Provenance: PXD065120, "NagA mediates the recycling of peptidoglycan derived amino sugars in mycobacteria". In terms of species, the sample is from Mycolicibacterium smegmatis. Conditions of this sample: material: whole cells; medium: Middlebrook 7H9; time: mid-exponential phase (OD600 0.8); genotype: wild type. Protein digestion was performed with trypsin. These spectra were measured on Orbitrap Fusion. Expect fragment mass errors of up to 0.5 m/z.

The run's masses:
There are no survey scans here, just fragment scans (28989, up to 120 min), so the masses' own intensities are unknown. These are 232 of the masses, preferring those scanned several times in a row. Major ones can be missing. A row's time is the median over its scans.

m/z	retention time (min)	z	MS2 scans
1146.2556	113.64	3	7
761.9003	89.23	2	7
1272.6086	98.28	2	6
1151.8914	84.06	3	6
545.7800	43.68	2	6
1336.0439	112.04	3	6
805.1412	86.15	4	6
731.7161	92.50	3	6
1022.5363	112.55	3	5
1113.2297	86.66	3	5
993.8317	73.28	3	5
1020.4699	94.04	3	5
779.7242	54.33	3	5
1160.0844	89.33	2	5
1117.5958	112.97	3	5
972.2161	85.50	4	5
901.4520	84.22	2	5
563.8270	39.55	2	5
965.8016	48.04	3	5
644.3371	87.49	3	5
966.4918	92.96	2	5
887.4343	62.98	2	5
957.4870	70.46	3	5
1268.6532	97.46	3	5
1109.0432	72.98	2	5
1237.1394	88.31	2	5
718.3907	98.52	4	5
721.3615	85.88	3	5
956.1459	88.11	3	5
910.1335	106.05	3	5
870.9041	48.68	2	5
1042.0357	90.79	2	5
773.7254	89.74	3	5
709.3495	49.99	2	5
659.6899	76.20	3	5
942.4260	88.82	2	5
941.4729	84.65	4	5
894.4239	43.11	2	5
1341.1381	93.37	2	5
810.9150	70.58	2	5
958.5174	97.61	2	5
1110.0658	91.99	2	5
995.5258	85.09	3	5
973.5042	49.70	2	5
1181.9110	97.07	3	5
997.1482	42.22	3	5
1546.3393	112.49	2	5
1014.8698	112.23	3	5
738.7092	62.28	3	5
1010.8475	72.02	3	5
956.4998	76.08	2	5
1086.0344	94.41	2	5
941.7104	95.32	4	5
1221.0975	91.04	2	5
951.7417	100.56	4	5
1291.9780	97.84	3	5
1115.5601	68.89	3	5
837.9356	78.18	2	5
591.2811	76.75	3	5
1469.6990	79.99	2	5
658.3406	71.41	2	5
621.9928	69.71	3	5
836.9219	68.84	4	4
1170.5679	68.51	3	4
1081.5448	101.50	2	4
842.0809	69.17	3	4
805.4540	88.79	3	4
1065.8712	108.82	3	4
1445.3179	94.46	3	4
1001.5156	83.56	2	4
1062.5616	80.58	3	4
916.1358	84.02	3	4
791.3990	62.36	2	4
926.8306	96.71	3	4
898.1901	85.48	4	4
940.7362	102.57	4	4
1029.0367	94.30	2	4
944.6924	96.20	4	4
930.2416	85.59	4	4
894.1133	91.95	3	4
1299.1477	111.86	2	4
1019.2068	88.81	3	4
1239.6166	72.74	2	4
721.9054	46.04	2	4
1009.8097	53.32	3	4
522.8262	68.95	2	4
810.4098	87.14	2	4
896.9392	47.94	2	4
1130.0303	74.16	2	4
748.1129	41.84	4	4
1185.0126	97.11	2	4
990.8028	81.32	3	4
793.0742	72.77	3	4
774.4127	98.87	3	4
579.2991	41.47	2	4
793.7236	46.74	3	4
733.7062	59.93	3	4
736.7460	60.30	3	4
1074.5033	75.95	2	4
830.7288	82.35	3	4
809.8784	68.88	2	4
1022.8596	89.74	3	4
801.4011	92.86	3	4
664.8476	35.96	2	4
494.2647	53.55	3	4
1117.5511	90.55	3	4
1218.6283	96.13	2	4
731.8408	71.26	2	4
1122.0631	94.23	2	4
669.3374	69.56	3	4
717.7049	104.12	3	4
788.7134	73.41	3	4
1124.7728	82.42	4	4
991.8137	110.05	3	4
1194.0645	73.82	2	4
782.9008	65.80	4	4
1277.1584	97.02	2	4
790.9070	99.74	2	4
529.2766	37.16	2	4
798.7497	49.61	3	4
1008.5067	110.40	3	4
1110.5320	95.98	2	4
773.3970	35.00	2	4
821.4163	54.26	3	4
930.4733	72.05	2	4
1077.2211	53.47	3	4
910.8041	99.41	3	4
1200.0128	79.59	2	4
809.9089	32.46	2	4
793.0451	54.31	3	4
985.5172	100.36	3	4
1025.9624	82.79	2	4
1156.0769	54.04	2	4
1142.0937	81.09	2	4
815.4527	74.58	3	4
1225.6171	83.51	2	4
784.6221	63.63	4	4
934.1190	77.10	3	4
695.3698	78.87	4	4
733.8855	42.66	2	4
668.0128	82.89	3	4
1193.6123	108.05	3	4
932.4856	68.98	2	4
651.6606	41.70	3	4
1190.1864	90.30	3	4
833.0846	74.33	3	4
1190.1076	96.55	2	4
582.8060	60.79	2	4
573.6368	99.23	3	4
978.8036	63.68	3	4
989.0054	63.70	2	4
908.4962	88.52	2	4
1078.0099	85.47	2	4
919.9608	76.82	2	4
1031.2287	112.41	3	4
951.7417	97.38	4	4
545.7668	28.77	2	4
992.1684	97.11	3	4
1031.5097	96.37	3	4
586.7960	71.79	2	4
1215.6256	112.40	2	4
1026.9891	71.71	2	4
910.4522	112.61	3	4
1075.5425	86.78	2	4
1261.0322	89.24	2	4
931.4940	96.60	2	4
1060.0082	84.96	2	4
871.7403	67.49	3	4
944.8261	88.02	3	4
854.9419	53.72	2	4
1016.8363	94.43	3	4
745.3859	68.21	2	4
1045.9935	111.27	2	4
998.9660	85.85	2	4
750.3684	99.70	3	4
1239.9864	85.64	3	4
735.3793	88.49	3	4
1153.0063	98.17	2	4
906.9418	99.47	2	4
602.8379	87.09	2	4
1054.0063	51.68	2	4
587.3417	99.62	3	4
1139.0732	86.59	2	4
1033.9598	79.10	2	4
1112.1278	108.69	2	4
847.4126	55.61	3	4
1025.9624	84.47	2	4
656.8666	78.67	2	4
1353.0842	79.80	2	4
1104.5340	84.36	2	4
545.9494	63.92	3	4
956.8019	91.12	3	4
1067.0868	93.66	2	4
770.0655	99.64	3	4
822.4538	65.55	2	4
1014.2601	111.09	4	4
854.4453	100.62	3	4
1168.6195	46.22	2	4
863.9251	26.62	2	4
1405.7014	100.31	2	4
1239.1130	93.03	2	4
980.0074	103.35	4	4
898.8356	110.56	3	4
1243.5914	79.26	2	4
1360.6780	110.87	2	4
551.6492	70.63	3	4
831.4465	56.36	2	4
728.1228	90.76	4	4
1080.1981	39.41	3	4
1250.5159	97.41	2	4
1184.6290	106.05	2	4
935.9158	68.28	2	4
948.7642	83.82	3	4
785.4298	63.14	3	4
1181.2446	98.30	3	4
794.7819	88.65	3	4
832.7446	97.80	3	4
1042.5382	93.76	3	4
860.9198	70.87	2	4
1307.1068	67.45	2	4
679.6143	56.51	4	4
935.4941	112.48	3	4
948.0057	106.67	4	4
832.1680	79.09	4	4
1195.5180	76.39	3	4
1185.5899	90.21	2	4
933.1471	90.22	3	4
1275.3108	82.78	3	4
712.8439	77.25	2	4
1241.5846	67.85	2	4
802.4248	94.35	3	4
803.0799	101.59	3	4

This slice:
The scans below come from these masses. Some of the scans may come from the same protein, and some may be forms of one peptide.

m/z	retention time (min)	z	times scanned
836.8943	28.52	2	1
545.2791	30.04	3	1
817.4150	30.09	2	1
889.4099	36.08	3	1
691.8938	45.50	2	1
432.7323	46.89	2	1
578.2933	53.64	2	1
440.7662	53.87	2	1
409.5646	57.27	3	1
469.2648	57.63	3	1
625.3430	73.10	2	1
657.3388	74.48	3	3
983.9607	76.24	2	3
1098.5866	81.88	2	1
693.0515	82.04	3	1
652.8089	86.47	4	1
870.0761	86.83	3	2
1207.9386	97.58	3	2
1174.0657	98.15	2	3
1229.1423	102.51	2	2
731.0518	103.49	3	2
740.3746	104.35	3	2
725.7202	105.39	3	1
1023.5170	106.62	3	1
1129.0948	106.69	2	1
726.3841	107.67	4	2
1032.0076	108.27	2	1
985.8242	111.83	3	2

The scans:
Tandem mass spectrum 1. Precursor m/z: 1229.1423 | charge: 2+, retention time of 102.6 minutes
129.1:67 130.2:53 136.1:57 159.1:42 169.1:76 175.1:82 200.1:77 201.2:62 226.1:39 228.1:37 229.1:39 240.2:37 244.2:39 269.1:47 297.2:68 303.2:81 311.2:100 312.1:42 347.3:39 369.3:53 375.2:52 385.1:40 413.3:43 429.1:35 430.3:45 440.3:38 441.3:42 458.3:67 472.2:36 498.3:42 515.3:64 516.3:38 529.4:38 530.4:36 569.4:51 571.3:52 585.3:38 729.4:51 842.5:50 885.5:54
Best candidate: AAEPVNFLPGQYVSVGVTLPDGAR, very likely, 90%
Fragment matches:
- 136.1: Y immonium
- 175.1: y1
- 228.1: y2-H2O
- 244.2: a3
- 303.2: y3
- 369.3: b4
- 515.3: y5
- 729.4: y7 or b7
- 842.5: b8
- 885.5: y9

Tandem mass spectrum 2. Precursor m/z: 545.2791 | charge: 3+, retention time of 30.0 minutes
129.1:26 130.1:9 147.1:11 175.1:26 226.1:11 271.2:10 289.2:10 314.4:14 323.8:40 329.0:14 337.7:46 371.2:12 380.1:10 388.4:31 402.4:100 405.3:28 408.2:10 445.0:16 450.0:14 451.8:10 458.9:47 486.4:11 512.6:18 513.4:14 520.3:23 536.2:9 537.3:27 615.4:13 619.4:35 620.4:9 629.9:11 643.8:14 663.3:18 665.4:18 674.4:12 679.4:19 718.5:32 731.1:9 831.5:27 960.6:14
Best candidate: NRHEHELVVDVMR, near certain, 99%
Fragment matches:
- 175.1: y1
- 271.2: b2
- 289.2: y2-NH3
- 337.7: b5^2
- 402.4: b6^2
- 405.3: y3
- 408.2: b3
- 458.9: b7^2
- 520.3: y4
- 537.3: b4
- 615.4: b10^2
- 619.4: y5
- 620.4: y5 13C
- 674.4: b5
- 718.5: y6
- 831.5: y7
- 960.6: y8

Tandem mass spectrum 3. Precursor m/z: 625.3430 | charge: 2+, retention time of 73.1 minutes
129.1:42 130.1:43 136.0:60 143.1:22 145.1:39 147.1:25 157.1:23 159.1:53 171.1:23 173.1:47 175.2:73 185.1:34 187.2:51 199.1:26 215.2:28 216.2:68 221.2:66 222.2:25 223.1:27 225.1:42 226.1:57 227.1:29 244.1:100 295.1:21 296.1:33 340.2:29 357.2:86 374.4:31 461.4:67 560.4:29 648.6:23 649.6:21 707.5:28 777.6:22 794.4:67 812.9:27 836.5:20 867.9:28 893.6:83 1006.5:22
Best candidate: NEIVSFVSGGLK, near certain, 99%
Fragment matches:
- 129.1: y1-H2O
- 147.1: y1
- 216.2: a2
- 226.1: b2-H2O
- 244.1: b2
- 340.2: b3-NH3
- 357.2: b3
- 374.4: y4
- 461.4: y5
- 560.4: y6
- 707.5: y7
- 777.6: y8-NH3
- 794.4: y8
- 893.6: y9
- 1006.5: y10

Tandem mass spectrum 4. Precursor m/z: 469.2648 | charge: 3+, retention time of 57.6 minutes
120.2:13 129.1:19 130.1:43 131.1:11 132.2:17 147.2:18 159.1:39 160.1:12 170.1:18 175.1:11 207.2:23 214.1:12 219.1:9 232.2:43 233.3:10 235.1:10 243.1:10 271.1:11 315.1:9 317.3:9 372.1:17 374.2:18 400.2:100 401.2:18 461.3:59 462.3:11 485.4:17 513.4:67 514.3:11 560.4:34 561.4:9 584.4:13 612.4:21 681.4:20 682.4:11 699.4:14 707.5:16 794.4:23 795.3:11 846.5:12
Relative to scan 3, this peptide measures about 156.10 Da heavier. Shared peaks include scan 3's y1, y4, y5, y6, y7 and y8. Moved by the same mass: scan 3's b2 to 400.2 (b3 here), b3 to 513.4 (b4 here).
Best candidate: RNEIVSFVSGGLK, near certain, 99%
Fragment matches:
- 120.2: F immonium
- 129.1: a1 or y1-H2O
- 130.1: y1-NH3
- 147.2: y1
- 159.1: y3^2
- 243.1: a2
- 271.1: b2
- 317.3: y3
- 374.2: y4
- 400.2: b3
- 401.2: b3 13C
- 461.3: y5
- 462.3: y5 13C
- 513.4: b4
- 514.3: b4 13C
- 560.4: y6
- 561.4: y6 13C
- 584.4: a5
- 612.4: b5
- 681.4: b6-H2O
- 682.4: b6-H2O 13C
- 699.4: b6
- 707.5: y7
- 794.4: y8
- 795.3: y8 13C
- 846.5: b7

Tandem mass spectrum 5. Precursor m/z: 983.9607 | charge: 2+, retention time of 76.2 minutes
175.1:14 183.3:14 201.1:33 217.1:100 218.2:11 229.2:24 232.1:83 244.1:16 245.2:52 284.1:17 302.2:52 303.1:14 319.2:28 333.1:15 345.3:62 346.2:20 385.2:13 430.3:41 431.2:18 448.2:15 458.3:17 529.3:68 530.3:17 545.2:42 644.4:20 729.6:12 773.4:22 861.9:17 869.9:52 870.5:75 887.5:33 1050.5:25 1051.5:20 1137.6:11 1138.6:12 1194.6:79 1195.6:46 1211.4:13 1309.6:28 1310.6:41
Best candidate: EVPFGQDGSYNEDAIIGR, near certain, 99%
Fragment matches:
- 175.1: y1
- 201.1: a2
- 229.2: b2
- 232.1: y2
- 345.3: y3
- 458.3: y4
- 529.3: y5
- 530.3: b5
- 644.4: y6
- 773.4: b7 or y7
- 869.9: y16^2
- 887.5: y8
- 1050.5: y9
- 1051.5: y9 13C
- 1137.6: y10
- 1194.6: y11
- 1195.6: y11 13C
- 1309.6: y12

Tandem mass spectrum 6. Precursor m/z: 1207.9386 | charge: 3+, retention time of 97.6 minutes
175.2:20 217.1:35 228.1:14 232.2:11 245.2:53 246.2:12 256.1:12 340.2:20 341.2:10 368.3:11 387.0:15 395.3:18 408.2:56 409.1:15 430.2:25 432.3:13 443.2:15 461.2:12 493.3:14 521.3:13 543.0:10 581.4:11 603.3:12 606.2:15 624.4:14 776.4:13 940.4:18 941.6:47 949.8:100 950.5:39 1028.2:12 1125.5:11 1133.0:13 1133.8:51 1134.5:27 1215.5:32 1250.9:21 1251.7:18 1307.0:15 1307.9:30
Best candidate: SEPFYITTAIAYPNGVPHIGHAYEYIATDAIAR, very likely, 90%
Fragment matches:
- 175.2: y1
- 217.1: b2
- 228.1: y2-H2O
- 430.2: y4
- 443.2: b4-H2O
- 461.2: b4
- 606.2: b5-H2O
- 624.4: b5
- 949.8: y17^2
- 1133.8: b21^2
- 1250.9: b23^2
- 1307.0: y24^2

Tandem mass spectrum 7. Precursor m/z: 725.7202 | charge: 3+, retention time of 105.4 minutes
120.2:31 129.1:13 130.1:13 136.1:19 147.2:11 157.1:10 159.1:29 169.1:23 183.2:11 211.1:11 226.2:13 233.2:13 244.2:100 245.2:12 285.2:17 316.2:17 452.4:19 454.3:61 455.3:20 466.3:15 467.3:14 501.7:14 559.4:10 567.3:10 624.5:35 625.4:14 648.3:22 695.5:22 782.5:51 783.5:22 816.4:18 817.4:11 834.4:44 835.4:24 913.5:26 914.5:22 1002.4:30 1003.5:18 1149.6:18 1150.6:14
Best candidate: FHTVYWPAFLMSAGLPLPK, near certain, 99%
Fragment matches:
- 120.2: F immonium
- 129.1: y1-H2O
- 136.1: Y immonium
- 147.2: y1
- 159.1: W immonium
- 226.2: y2-H2O
- 244.2: y2
- 285.2: b2
- 454.3: y4
- 455.3: y4 13C
- 466.3: b7^2
- 501.7: b8^2
- 567.3: y5
- 624.5: y6
- 625.4: y6 13C
- 648.3: b5
- 695.5: y7
- 782.5: y8
- 783.5: y8 13C
- 816.4: b6-H2O
- 817.4: b6-H2O 13C
- 834.4: b6
- 835.4: b6 13C
- 913.5: y9 or b7-H2O
- 1002.4: b8
- 1003.5: b8 13C
- 1149.6: b9
- 1150.6: b9 13C

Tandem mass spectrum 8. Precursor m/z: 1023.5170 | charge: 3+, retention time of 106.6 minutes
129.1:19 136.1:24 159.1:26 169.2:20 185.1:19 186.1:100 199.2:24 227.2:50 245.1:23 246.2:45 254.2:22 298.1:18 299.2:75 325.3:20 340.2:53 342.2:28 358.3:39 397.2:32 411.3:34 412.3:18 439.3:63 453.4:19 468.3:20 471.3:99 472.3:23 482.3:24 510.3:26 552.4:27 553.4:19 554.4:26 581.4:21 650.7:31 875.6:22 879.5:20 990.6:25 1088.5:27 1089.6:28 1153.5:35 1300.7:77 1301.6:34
Best candidate: GQILYDAPELVIPFLVPDGAHSYPDDAR, toss-up, 60%; else anything else, toss-up, 40%
Fragment matches:
- 136.1: Y immonium
- 169.2: b2-NH3
- 186.1: b2
- 246.2: y2
- 299.2: b3
- 1088.5: y10
- 1300.7: y12
- 1301.6: y12 13C

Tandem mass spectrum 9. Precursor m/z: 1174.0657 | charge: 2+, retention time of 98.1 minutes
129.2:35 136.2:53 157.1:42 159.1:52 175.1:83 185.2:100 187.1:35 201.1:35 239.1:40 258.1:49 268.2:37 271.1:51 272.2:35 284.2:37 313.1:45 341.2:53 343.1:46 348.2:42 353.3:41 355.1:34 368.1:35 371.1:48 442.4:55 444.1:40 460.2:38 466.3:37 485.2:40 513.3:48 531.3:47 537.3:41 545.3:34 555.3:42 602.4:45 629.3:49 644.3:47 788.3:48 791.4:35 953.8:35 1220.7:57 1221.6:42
Best candidate: IATETGAPVTWTEEQTYFFR, toss-up, 60%; else anything else, toss-up, 40%
Fragment matches:
- 136.2: Y immonium
- 157.1: a2 or y1-H2O
- 159.1: W immonium
- 175.1: y1
- 185.2: b2
- 258.1: a3
- 268.2: b3-H2O
- 555.3: b6-H2O
- 644.3: b7
- 1220.7: y9
- 1221.6: y9 13C

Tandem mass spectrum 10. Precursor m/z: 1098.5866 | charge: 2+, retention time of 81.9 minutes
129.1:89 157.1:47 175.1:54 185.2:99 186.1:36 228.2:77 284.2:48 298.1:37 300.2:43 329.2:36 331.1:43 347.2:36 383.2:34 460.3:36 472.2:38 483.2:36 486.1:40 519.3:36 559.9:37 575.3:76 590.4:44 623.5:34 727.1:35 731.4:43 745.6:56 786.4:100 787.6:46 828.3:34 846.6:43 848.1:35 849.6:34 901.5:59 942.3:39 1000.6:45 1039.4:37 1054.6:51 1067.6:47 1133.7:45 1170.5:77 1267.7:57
Best candidate: LAVDAGFAALTVGSHPVADSIGK, very likely, 90%
Fragment matches:
- 129.1: y1-H2O
- 157.1: a2
- 185.2: b2
- 284.2: b3
- 519.3: y5
- 590.4: y6
- 745.6: b8
- 786.4: y8
- 787.6: y8 13C
- 1067.6: y11
- 1267.7: y13

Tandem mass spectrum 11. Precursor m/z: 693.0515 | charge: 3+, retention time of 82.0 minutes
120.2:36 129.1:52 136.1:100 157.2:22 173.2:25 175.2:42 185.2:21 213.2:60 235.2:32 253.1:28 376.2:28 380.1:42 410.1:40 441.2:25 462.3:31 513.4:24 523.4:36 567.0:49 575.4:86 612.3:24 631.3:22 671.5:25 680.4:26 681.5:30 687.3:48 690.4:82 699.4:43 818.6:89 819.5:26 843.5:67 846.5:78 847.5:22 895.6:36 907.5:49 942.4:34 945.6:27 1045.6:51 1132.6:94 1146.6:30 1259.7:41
Against scan 4, this peptide measures about 671.36 Da heavier. The peaks in common include scan 4's b4, b5, b6 and b7. Shifted by that mass: scan 4's y1 to 818.6 (y7 here), y4 to 1045.6 (y10 here), y5 to 1132.6 (y11 here).
Best candidate: RNEIVSFVSGGLKDLSISR, near certain, 99%
Fragment matches:
- 120.2: F immonium
- 129.1: a1
- 136.1: b2^2
- 157.2: y1-H2O
- 175.2: y1
- 253.1: b2-H2O
- 410.1: y7^2
- 462.3: y4
- 513.4: b4
- 523.4: y10^2
- 567.0: y11^2
- 575.4: y5
- 612.3: b5
- 671.5: a6
- 687.3: precursor-H2O^3
- 690.4: y6
- 699.4: b6
- 818.6: y7
- 819.5: y7 13C
- 846.5: b7
- 847.5: b7 13C
- 945.6: b8
- 1045.6: y10
- 1132.6: y11
- 1146.6: b11
- 1259.7: b12

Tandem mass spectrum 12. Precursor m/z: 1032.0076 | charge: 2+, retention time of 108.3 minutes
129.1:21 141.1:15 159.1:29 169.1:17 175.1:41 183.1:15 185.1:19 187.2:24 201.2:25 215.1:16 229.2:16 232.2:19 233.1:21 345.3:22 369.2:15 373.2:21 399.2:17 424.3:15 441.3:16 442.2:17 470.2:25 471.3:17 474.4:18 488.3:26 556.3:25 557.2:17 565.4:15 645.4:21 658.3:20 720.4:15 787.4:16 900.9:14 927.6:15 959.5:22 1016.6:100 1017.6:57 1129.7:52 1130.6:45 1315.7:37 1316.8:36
Best candidate: AGEDDLFWLGTAEAIELGR, near certain, 99%
Fragment matches:
- 129.1: b2
- 159.1: W immonium
- 175.1: y1
- 215.1: y2-NH3
- 232.2: y2
- 345.3: y3
- 373.2: b4
- 470.2: b5-H2O
- 474.4: y4
- 488.3: b5
- 565.4: y11^2
- 658.3: y6 or y12^2
- 720.4: a7
- 787.4: y7
- 959.5: y9
- 1016.6: y10
- 1017.6: y10 13C
- 1129.7: y11
- 1130.6: y11 13C
- 1315.7: y12
- 1316.8: y12 13C

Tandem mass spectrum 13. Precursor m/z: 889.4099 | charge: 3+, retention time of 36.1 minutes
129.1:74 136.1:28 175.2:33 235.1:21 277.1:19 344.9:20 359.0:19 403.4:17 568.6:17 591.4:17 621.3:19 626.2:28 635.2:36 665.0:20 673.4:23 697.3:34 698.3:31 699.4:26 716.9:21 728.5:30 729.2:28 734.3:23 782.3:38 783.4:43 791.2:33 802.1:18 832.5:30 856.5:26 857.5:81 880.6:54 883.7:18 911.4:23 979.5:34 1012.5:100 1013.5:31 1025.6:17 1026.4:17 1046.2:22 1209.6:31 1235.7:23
Best candidate: AGTERPFTGEYTDTKTEGVYQC[+57.0215]R, very likely, 90%
Fragment matches:
- 129.1: b2
- 136.1: Y immonium
- 175.2: y1
- 621.3: y10^2
- 626.2: y4
- 729.2: y12^2
- 782.3: y6
- 802.1: y13-H2O^2
- 832.5: a8
- 883.7: precursor-H2O^3
- 911.4: y7
- 1012.5: y8
- 1013.5: y8 13C
- 1209.6: b11

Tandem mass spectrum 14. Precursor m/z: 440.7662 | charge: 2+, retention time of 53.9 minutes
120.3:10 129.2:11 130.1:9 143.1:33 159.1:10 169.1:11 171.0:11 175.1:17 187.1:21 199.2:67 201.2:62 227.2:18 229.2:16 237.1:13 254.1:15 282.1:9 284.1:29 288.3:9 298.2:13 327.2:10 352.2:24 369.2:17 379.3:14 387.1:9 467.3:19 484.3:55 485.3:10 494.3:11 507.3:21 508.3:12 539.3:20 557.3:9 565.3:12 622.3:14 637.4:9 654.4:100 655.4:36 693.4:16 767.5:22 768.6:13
Best candidate: LLGLPRDP, near certain, 99%
Fragment matches:
- 199.2: a2
- 227.2: b2
- 284.1: b3
- 369.2: y3-H2O
- 379.3: b4-H2O
- 387.1: y3
- 467.3: y4-NH3
- 484.3: y4
- 485.3: y4 13C
- 494.3: b5
- 637.4: y6-NH3
- 654.4: y6
- 655.4: y6 13C
- 767.5: y7
- 768.6: y7 13C

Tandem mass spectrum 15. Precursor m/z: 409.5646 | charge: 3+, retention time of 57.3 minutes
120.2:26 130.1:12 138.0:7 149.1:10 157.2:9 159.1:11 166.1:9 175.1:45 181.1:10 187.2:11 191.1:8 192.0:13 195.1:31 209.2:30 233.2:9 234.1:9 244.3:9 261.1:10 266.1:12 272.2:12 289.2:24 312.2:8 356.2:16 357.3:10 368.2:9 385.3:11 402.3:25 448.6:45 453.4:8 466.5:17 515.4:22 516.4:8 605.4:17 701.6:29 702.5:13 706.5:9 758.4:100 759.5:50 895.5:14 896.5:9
Best candidate: IFAHGWLLNR, near certain, 99%
Fragment matches:
- 120.2: F immonium
- 157.2: y1-H2O
- 159.1: W immonium
- 175.1: y1
- 233.2: a2
- 261.1: b2
- 272.2: y2-NH3
- 289.2: y2
- 385.3: y3-NH3
- 402.3: y3
- 448.6: y7^2
- 515.4: y4
- 516.4: y4 13C
- 701.6: y5
- 702.5: y5 13C
- 758.4: y6
- 759.5: y6 13C
- 895.5: y7
- 896.5: y7 13C

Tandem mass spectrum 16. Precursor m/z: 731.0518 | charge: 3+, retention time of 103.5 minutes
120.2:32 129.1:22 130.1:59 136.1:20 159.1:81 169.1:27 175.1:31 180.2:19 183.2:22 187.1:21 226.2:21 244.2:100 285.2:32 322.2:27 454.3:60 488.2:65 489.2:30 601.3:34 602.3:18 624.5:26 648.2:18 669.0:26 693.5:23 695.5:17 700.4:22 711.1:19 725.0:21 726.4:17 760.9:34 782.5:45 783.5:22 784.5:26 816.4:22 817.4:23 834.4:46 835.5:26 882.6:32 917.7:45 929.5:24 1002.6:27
Compared with scan 7, this peptide measures about 15.99 Da heavier. The peaks in common include scan 7's b5, b6, b8, y2, y4, y6, y7 and y8.
Best candidate: FHTVYWPAFLM[+15.9949]SAGLPLPK, near certain, 99%
Fragment matches:
- 120.2: F immonium
- 129.1: y1-H2O
- 130.1: y1-NH3
- 136.1: Y immonium
- 159.1: W immonium
- 226.2: y2-H2O
- 244.2: y2
- 285.2: b2
- 454.3: y4
- 624.5: y6
- 648.2: b5
- 695.5: y7
- 725.0: precursor-H2O^3
- 782.5: y8
- 783.5: y8 13C
- 784.5: b13^2
- 816.4: b6-H2O
- 834.4: b6
- 835.5: b6 13C
- 917.7: b16^2
- 929.5: y9
- 1002.6: b8

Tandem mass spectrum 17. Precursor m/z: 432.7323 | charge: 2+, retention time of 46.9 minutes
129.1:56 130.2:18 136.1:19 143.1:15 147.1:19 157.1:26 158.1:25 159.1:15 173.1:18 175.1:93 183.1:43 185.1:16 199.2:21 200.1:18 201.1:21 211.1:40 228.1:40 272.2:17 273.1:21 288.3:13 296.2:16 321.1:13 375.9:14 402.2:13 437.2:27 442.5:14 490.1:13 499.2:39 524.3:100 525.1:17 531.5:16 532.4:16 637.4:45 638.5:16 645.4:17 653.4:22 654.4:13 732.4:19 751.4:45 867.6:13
Best candidate: LNISFDR, near certain, 99%
Fragment matches:
- 157.1: y1-H2O
- 175.1: y1
- 211.1: b2-NH3
- 228.1: b2
- 272.2: y2-H2O
- 437.2: y3
- 524.3: y4
- 525.1: y4 13C
- 637.4: y5
- 638.5: y5 13C
- 751.4: y6

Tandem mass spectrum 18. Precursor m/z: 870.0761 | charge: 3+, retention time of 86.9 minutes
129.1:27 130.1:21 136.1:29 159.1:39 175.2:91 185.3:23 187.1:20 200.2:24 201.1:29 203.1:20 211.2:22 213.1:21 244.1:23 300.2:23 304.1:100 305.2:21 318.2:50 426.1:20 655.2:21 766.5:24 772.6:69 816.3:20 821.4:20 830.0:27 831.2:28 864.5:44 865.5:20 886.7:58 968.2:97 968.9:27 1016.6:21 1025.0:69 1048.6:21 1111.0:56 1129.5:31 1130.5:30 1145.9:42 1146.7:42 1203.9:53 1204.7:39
Best candidate: MADAGDIYLDAYKGWYSIRDER, near certain, 99%
Fragment matches:
- 136.1: Y immonium
- 159.1: W immonium
- 175.2: y1
- 203.1: b2
- 300.2: b3-H2O
- 304.1: y2
- 318.2: b3
- 772.6: y12^2
- 830.0: y13^2
- 864.5: precursor-H2O^3
- 886.7: y14^2
- 968.2: y15^2
- 1025.0: y16^2
- 1111.0: y18^2
- 1145.9: y19^2
- 1203.9: y20^2

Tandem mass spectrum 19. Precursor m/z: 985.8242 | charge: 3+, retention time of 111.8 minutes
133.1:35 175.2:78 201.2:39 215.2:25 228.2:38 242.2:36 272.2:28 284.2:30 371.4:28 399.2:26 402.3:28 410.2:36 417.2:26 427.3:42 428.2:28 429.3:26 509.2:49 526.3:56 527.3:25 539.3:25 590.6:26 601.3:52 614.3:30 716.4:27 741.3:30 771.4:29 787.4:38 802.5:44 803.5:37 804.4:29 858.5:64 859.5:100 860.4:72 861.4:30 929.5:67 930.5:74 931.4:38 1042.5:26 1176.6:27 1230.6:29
Best candidate: NLGAAVPDPGEFTDEDTALLAAADALLER, very likely, 90%
Fragment matches:
- 175.2: y1
- 228.2: b2
- 399.2: y3-H2O or a5
- 410.2: b5-NH3
- 417.2: y3
- 427.3: b5
- 526.3: b6
- 527.3: b6 13C
- 601.3: y5
- 716.4: y6
- 787.4: y7
- 858.5: y8
- 929.5: y9
- 1042.5: y10

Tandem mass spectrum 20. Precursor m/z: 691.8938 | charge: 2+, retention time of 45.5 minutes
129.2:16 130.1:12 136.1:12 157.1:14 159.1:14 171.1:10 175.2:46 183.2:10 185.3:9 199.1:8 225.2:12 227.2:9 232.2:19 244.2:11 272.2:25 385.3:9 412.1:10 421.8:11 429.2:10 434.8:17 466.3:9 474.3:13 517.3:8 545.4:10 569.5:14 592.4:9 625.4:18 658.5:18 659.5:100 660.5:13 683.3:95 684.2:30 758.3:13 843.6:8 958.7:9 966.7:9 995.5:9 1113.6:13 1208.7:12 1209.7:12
Best candidate: RIFAHGWLLNR, near certain, 99%
Fragment matches:
- 129.2: a1
- 157.1: y1-H2O
- 159.1: W immonium
- 175.2: y1
- 272.2: y2-NH3
- 434.8: b7^2
- 625.4: b5
- 683.3: precursor-H2O^2
- 758.3: y6
- 966.7: y8
- 1113.6: y9
- 1208.7: b10
- 1209.7: y10-NH3

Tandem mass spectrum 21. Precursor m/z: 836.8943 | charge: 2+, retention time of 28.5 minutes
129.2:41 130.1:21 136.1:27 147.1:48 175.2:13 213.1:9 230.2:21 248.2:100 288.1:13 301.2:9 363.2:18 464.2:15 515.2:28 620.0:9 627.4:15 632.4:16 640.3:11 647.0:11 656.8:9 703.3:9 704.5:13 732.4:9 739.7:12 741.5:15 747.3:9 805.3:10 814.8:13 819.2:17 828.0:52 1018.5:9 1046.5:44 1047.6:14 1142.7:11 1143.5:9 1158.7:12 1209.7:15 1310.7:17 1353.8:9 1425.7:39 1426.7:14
Best candidate: AGTERPFTGEYTDTK, near certain, 99%
Fragment matches:
- 129.2: b2 or y1-H2O
- 136.1: Y immonium
- 147.1: y1
- 213.1: b3-NH3
- 230.2: b3
- 248.2: y2
- 363.2: y3
- 464.2: y4
- 515.2: b5
- 627.4: y5
- 741.5: b7-H2O
- 828.0: precursor-H2O^2
- 1018.5: a10
- 1046.5: b10
- 1047.6: b10 13C
- 1158.7: y10
- 1209.7: b11
- 1310.7: b12
- 1425.7: b13

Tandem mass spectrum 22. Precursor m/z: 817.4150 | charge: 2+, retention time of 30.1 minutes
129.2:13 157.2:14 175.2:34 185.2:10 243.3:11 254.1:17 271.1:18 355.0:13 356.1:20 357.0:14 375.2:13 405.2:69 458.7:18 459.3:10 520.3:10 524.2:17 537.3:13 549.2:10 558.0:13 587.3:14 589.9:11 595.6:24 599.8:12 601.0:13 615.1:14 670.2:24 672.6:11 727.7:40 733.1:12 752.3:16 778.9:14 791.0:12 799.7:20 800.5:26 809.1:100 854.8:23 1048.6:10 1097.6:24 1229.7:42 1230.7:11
The same neutral mass as scan 2, at another charge and at about the same time. Recurring here: scan 2's b2, b4, y1, y3 and y4.
Best candidate: NRHEHELVVDVMR, near certain, 99%
Fragment matches:
- 157.2: y1-H2O
- 175.2: y1
- 243.3: a2
- 254.1: b2-NH3
- 271.1: b2
- 405.2: y3
- 520.3: y4
- 537.3: b4
- 558.0: b9^2
- 1097.6: y9
- 1229.7: b10
- 1230.7: b10 13C

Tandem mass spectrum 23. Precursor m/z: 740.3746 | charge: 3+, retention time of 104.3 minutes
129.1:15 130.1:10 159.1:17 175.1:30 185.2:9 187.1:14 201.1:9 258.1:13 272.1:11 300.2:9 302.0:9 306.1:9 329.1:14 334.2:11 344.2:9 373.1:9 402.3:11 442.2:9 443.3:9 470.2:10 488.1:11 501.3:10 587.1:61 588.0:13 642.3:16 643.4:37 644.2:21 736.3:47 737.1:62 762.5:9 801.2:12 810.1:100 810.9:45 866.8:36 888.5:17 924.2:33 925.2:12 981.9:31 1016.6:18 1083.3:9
Against scan 12, this peptide measures about 156.10 Da heavier. Recurring here: scan 12's b2, b4, b5 and y1. Shifted by that mass, divided by the ion's charge: scan 12's y3 to 501.3 (y4 here), y11^2 to 643.4 (y12^2 here).
Best candidate: AGEDDLFWLGTAEAIELGRR, near certain, 99%
Fragment matches:
- 129.1: b2
- 159.1: W immonium
- 175.1: y1
- 187.1: b4^2
- 258.1: b3
- 373.1: b4
- 470.2: b5-H2O
- 488.1: b5
- 501.3: y4
- 587.1: y11^2
- 643.4: y12^2
- 736.3: y13^2
- 810.1: y14^2
- 866.8: y15^2
- 924.2: y16^2
- 981.9: y17^2

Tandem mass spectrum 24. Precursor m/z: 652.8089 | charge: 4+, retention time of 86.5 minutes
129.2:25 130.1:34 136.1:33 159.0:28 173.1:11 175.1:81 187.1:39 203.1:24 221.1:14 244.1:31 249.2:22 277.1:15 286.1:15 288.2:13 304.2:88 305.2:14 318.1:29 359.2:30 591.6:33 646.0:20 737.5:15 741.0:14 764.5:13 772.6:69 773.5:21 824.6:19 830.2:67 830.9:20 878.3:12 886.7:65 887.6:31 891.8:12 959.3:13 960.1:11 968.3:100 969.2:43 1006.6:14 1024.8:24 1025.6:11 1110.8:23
The same neutral mass as scan 18, in a different charge state and at about the same time. The peaks in common include scan 18's y1, y2, y12^2, y13^2, y14^2, y15^2, y16^2 and y18^2.
Best candidate: MADAGDIYLDAYKGWYSIRDER, near certain, 99%
Fragment matches:
- 136.1: Y immonium
- 159.0: W immonium
- 175.1: y1
- 203.1: b2
- 286.1: y2-H2O
- 288.2: y4^2
- 304.2: y2
- 318.1: b3
- 591.6: y14^3 or y9^2
- 646.0: y15^3
- 741.0: y18^3
- 764.5: y19^3
- 772.6: y12^2
- 830.2: y13^2
- 886.7: y14^2
- 968.3: y15^2
- 1024.8: y16^2
- 1110.8: y18^2

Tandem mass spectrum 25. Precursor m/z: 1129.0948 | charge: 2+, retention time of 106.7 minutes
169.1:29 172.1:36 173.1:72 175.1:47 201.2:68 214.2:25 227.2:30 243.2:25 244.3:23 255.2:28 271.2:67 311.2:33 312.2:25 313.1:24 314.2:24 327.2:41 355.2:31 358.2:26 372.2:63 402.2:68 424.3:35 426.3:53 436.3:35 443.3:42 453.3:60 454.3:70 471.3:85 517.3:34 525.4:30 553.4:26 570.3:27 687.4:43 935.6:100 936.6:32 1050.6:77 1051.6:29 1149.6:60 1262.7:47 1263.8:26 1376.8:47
Best candidate: SIGNVVDPVNLVDTFGLDQVR, near certain, 99%
Fragment matches:
- 173.1: a2
- 175.1: y1
- 201.2: b2
- 355.2: b4-NH3
- 372.2: b4
- 402.2: y3
- 453.3: b5-H2O
- 454.3: b5-NH3
- 471.3: b5
- 517.3: y4
- 553.4: b6-NH3
- 570.3: b6
- 687.4: y6
- 935.6: y8
- 936.6: y8 13C
- 1050.6: y9
- 1051.6: y9 13C
- 1149.6: y10
- 1262.7: y11
- 1263.8: y11 13C
- 1376.8: y12

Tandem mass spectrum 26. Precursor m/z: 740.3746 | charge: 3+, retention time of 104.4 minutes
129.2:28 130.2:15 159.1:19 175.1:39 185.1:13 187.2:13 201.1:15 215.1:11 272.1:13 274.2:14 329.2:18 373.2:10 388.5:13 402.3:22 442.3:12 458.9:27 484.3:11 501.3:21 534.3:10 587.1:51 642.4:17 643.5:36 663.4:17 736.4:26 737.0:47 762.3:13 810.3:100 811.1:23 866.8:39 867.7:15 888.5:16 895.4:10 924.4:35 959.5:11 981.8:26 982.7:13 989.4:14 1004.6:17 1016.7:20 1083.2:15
Same precursor as scan 23 and at about the same time. Shared peaks include that scan's y4, y11^2, y12^2, y13^2, y14^2, y15^2, y16^2 and y17^2.
Best candidate: AGEDDLFWLGTAEAIELGRR, near certain, 99%
Fragment matches:
- 129.2: b2
- 159.1: W immonium
- 175.1: y1
- 187.2: b4^2
- 373.2: b4
- 484.3: y4-NH3
- 501.3: y4
- 587.1: y11^2
- 643.5: y12^2
- 736.4: y13^2
- 810.3: y14^2
- 866.8: y15^2
- 924.4: y16^2
- 981.8: y17^2

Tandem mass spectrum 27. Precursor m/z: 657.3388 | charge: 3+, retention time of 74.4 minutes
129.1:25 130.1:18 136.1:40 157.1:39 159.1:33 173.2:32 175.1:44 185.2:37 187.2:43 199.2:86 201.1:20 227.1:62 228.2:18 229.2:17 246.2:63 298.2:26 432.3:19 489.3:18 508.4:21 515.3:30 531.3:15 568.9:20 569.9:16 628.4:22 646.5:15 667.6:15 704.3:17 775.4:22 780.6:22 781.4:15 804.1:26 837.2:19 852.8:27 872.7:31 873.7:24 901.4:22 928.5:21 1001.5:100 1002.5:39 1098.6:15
Best candidate: LLALYEEHPEFIGPDAR, near certain, 99%
Fragment matches:
- 136.1: Y immonium
- 157.1: y1-H2O
- 175.1: y1
- 199.2: a2
- 227.1: b2
- 246.2: y2
- 298.2: b3
- 515.3: y5
- 628.4: y6
- 775.4: y7
- 780.6: y13^2
- 837.2: y14^2
- 872.7: y15^2
- 1001.5: y9
- 1002.5: y9 13C

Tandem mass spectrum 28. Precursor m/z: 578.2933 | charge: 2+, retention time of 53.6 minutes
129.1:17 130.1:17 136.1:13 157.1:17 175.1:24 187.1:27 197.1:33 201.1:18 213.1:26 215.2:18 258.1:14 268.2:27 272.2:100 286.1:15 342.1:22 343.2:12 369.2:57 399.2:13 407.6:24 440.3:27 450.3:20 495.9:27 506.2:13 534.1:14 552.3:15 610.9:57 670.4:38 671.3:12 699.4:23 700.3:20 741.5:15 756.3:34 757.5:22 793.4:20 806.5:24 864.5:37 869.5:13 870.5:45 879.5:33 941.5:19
Best candidate: LTAEAPWDPR, near certain, 99%
Fragment matches:
- 157.1: y1-H2O
- 175.1: y1
- 187.1: a2
- 197.1: b2-H2O
- 215.2: b2
- 258.1: a3
- 268.2: b3-H2O
- 272.2: y2
- 286.1: b3
- 369.2: y3-H2O
- 670.4: y5
- 671.3: y5 13C
- 741.5: y6
- 870.5: y7
- 941.5: y8

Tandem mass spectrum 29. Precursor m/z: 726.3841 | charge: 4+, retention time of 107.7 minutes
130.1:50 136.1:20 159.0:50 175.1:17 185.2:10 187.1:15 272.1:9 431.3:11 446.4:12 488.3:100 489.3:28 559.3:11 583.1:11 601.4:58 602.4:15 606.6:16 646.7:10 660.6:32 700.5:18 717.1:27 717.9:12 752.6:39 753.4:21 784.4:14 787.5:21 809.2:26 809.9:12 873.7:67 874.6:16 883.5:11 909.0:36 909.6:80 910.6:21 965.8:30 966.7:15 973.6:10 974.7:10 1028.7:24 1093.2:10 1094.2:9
Best candidate: VREHFDVPAMHLALEAIWSVLGAANR, near certain, 99%
Fragment matches:
- 159.0: W immonium
- 175.1: y1
- 272.1: y2-NH3
- 431.3: y4
- 488.3: y5
- 489.3: y5 13C
- 601.4: y6
- 602.4: y6 13C
- 606.6: b16^3
- 660.6: b11^2
- 700.5: y7 or y13^2
- 717.1: b12^2
- 752.6: b13^2
- 784.4: b6
- 787.5: y8
- 809.2: b14^2
- 873.7: b15^2
- 883.5: b7
- 909.0: b16^2
- 965.8: b17^2
- 973.6: y9
- 1093.2: b19-H2O^2

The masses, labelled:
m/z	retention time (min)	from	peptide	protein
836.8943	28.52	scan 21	AGTERPFTGEYTDTK	peptide-methionine (R)-S-oxide reductase (I7FK99)
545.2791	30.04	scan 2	NRHEHELVVDVMR	entC
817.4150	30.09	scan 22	NRHEHELVVDVMR	entC
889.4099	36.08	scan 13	AGTERPFTGEYTDTKTEGVYQC[+57.0215]R	peptide-methionine (R)-S-oxide reductase (I7FK99)
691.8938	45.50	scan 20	RIFAHGWLLNR	metG
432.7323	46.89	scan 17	LNISFDR	metG
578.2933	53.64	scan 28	LTAEAPWDPR	entC
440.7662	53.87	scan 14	LLGLPRDP	fadE6
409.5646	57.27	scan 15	IFAHGWLLNR	metG
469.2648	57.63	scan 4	RNEIVSFVSGGLK	metG
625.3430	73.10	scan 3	NEIVSFVSGGLK	metG
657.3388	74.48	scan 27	LLALYEEHPEFIGPDAR	metG
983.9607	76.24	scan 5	EVPFGQDGSYNEDAIIGR	metG
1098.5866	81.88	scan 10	LAVDAGFAALTVGSHPVADSIGK	Transferase (A0QPJ7)
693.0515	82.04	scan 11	RNEIVSFVSGGLKDLSISR	metG
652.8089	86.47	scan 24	MADAGDIYLDAYKGWYSIRDER	metG
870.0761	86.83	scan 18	MADAGDIYLDAYKGWYSIRDER	metG
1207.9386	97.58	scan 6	SEPFYITTAIAYPNGVPHIGHAYEYIATDAIAR	metG
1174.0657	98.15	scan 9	IATETGAPVTWTEEQTYFFR (uncertain)	metG, if the peptide is right
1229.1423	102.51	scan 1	AAEPVNFLPGQYVSVGVTLPDGAR	nitric oxide dioxygenase (A0QS38)
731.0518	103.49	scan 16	FHTVYWPAFLM[+15.9949]SAGLPLPK	metG
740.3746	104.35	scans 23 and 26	AGEDDLFWLGTAEAIELGRR	fbiB
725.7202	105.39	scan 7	FHTVYWPAFLMSAGLPLPK	metG
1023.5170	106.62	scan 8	GQILYDAPELVIPFLVPDGAHSYPDDAR (uncertain)	fbiB, if the peptide is right
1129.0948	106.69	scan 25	SIGNVVDPVNLVDTFGLDQVR	metG
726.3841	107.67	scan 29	VREHFDVPAMHLALEAIWSVLGAANR	metG
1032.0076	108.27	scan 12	AGEDDLFWLGTAEAIELGR	fbiB
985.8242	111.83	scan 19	NLGAAVPDPGEFTDEDTALLAAADALLER	metG

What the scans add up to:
- Scans 2, 22 and 28: 2 peptides of isochorismate synthase (entC, I7G5C0). These scans cover residues 124-133 and 212-224 of its 367 residues.
- Scans 3, 4, 5, 6, 7, 11, 15, 16, 17, 18, 19, 20, 24, 25, 27 and 29: 14 peptides of Methionine--tRNA ligase (metG, I7FSA8). These scans cover residues 2-34, 85-91, 111-132, 175-210, 269-298, 305-325, 331-348 and 371-425 of its 515 residues. Scan 9 may belong here too.
- Scans 12, 23 and 26: 2 peptides of Bifunctional F420 biosynthesis protein FbiB (fbiB, A0QTG1). These scans cover residues 238-257 of its 454 residues. Scan 8 may belong here too.
- Scans 13 and 21: 2 peptides of peptide-methionine (R)-S-oxide reductase (MSMEI_2715, I7FK99). These scans cover residues 30-52 of its 137 residues.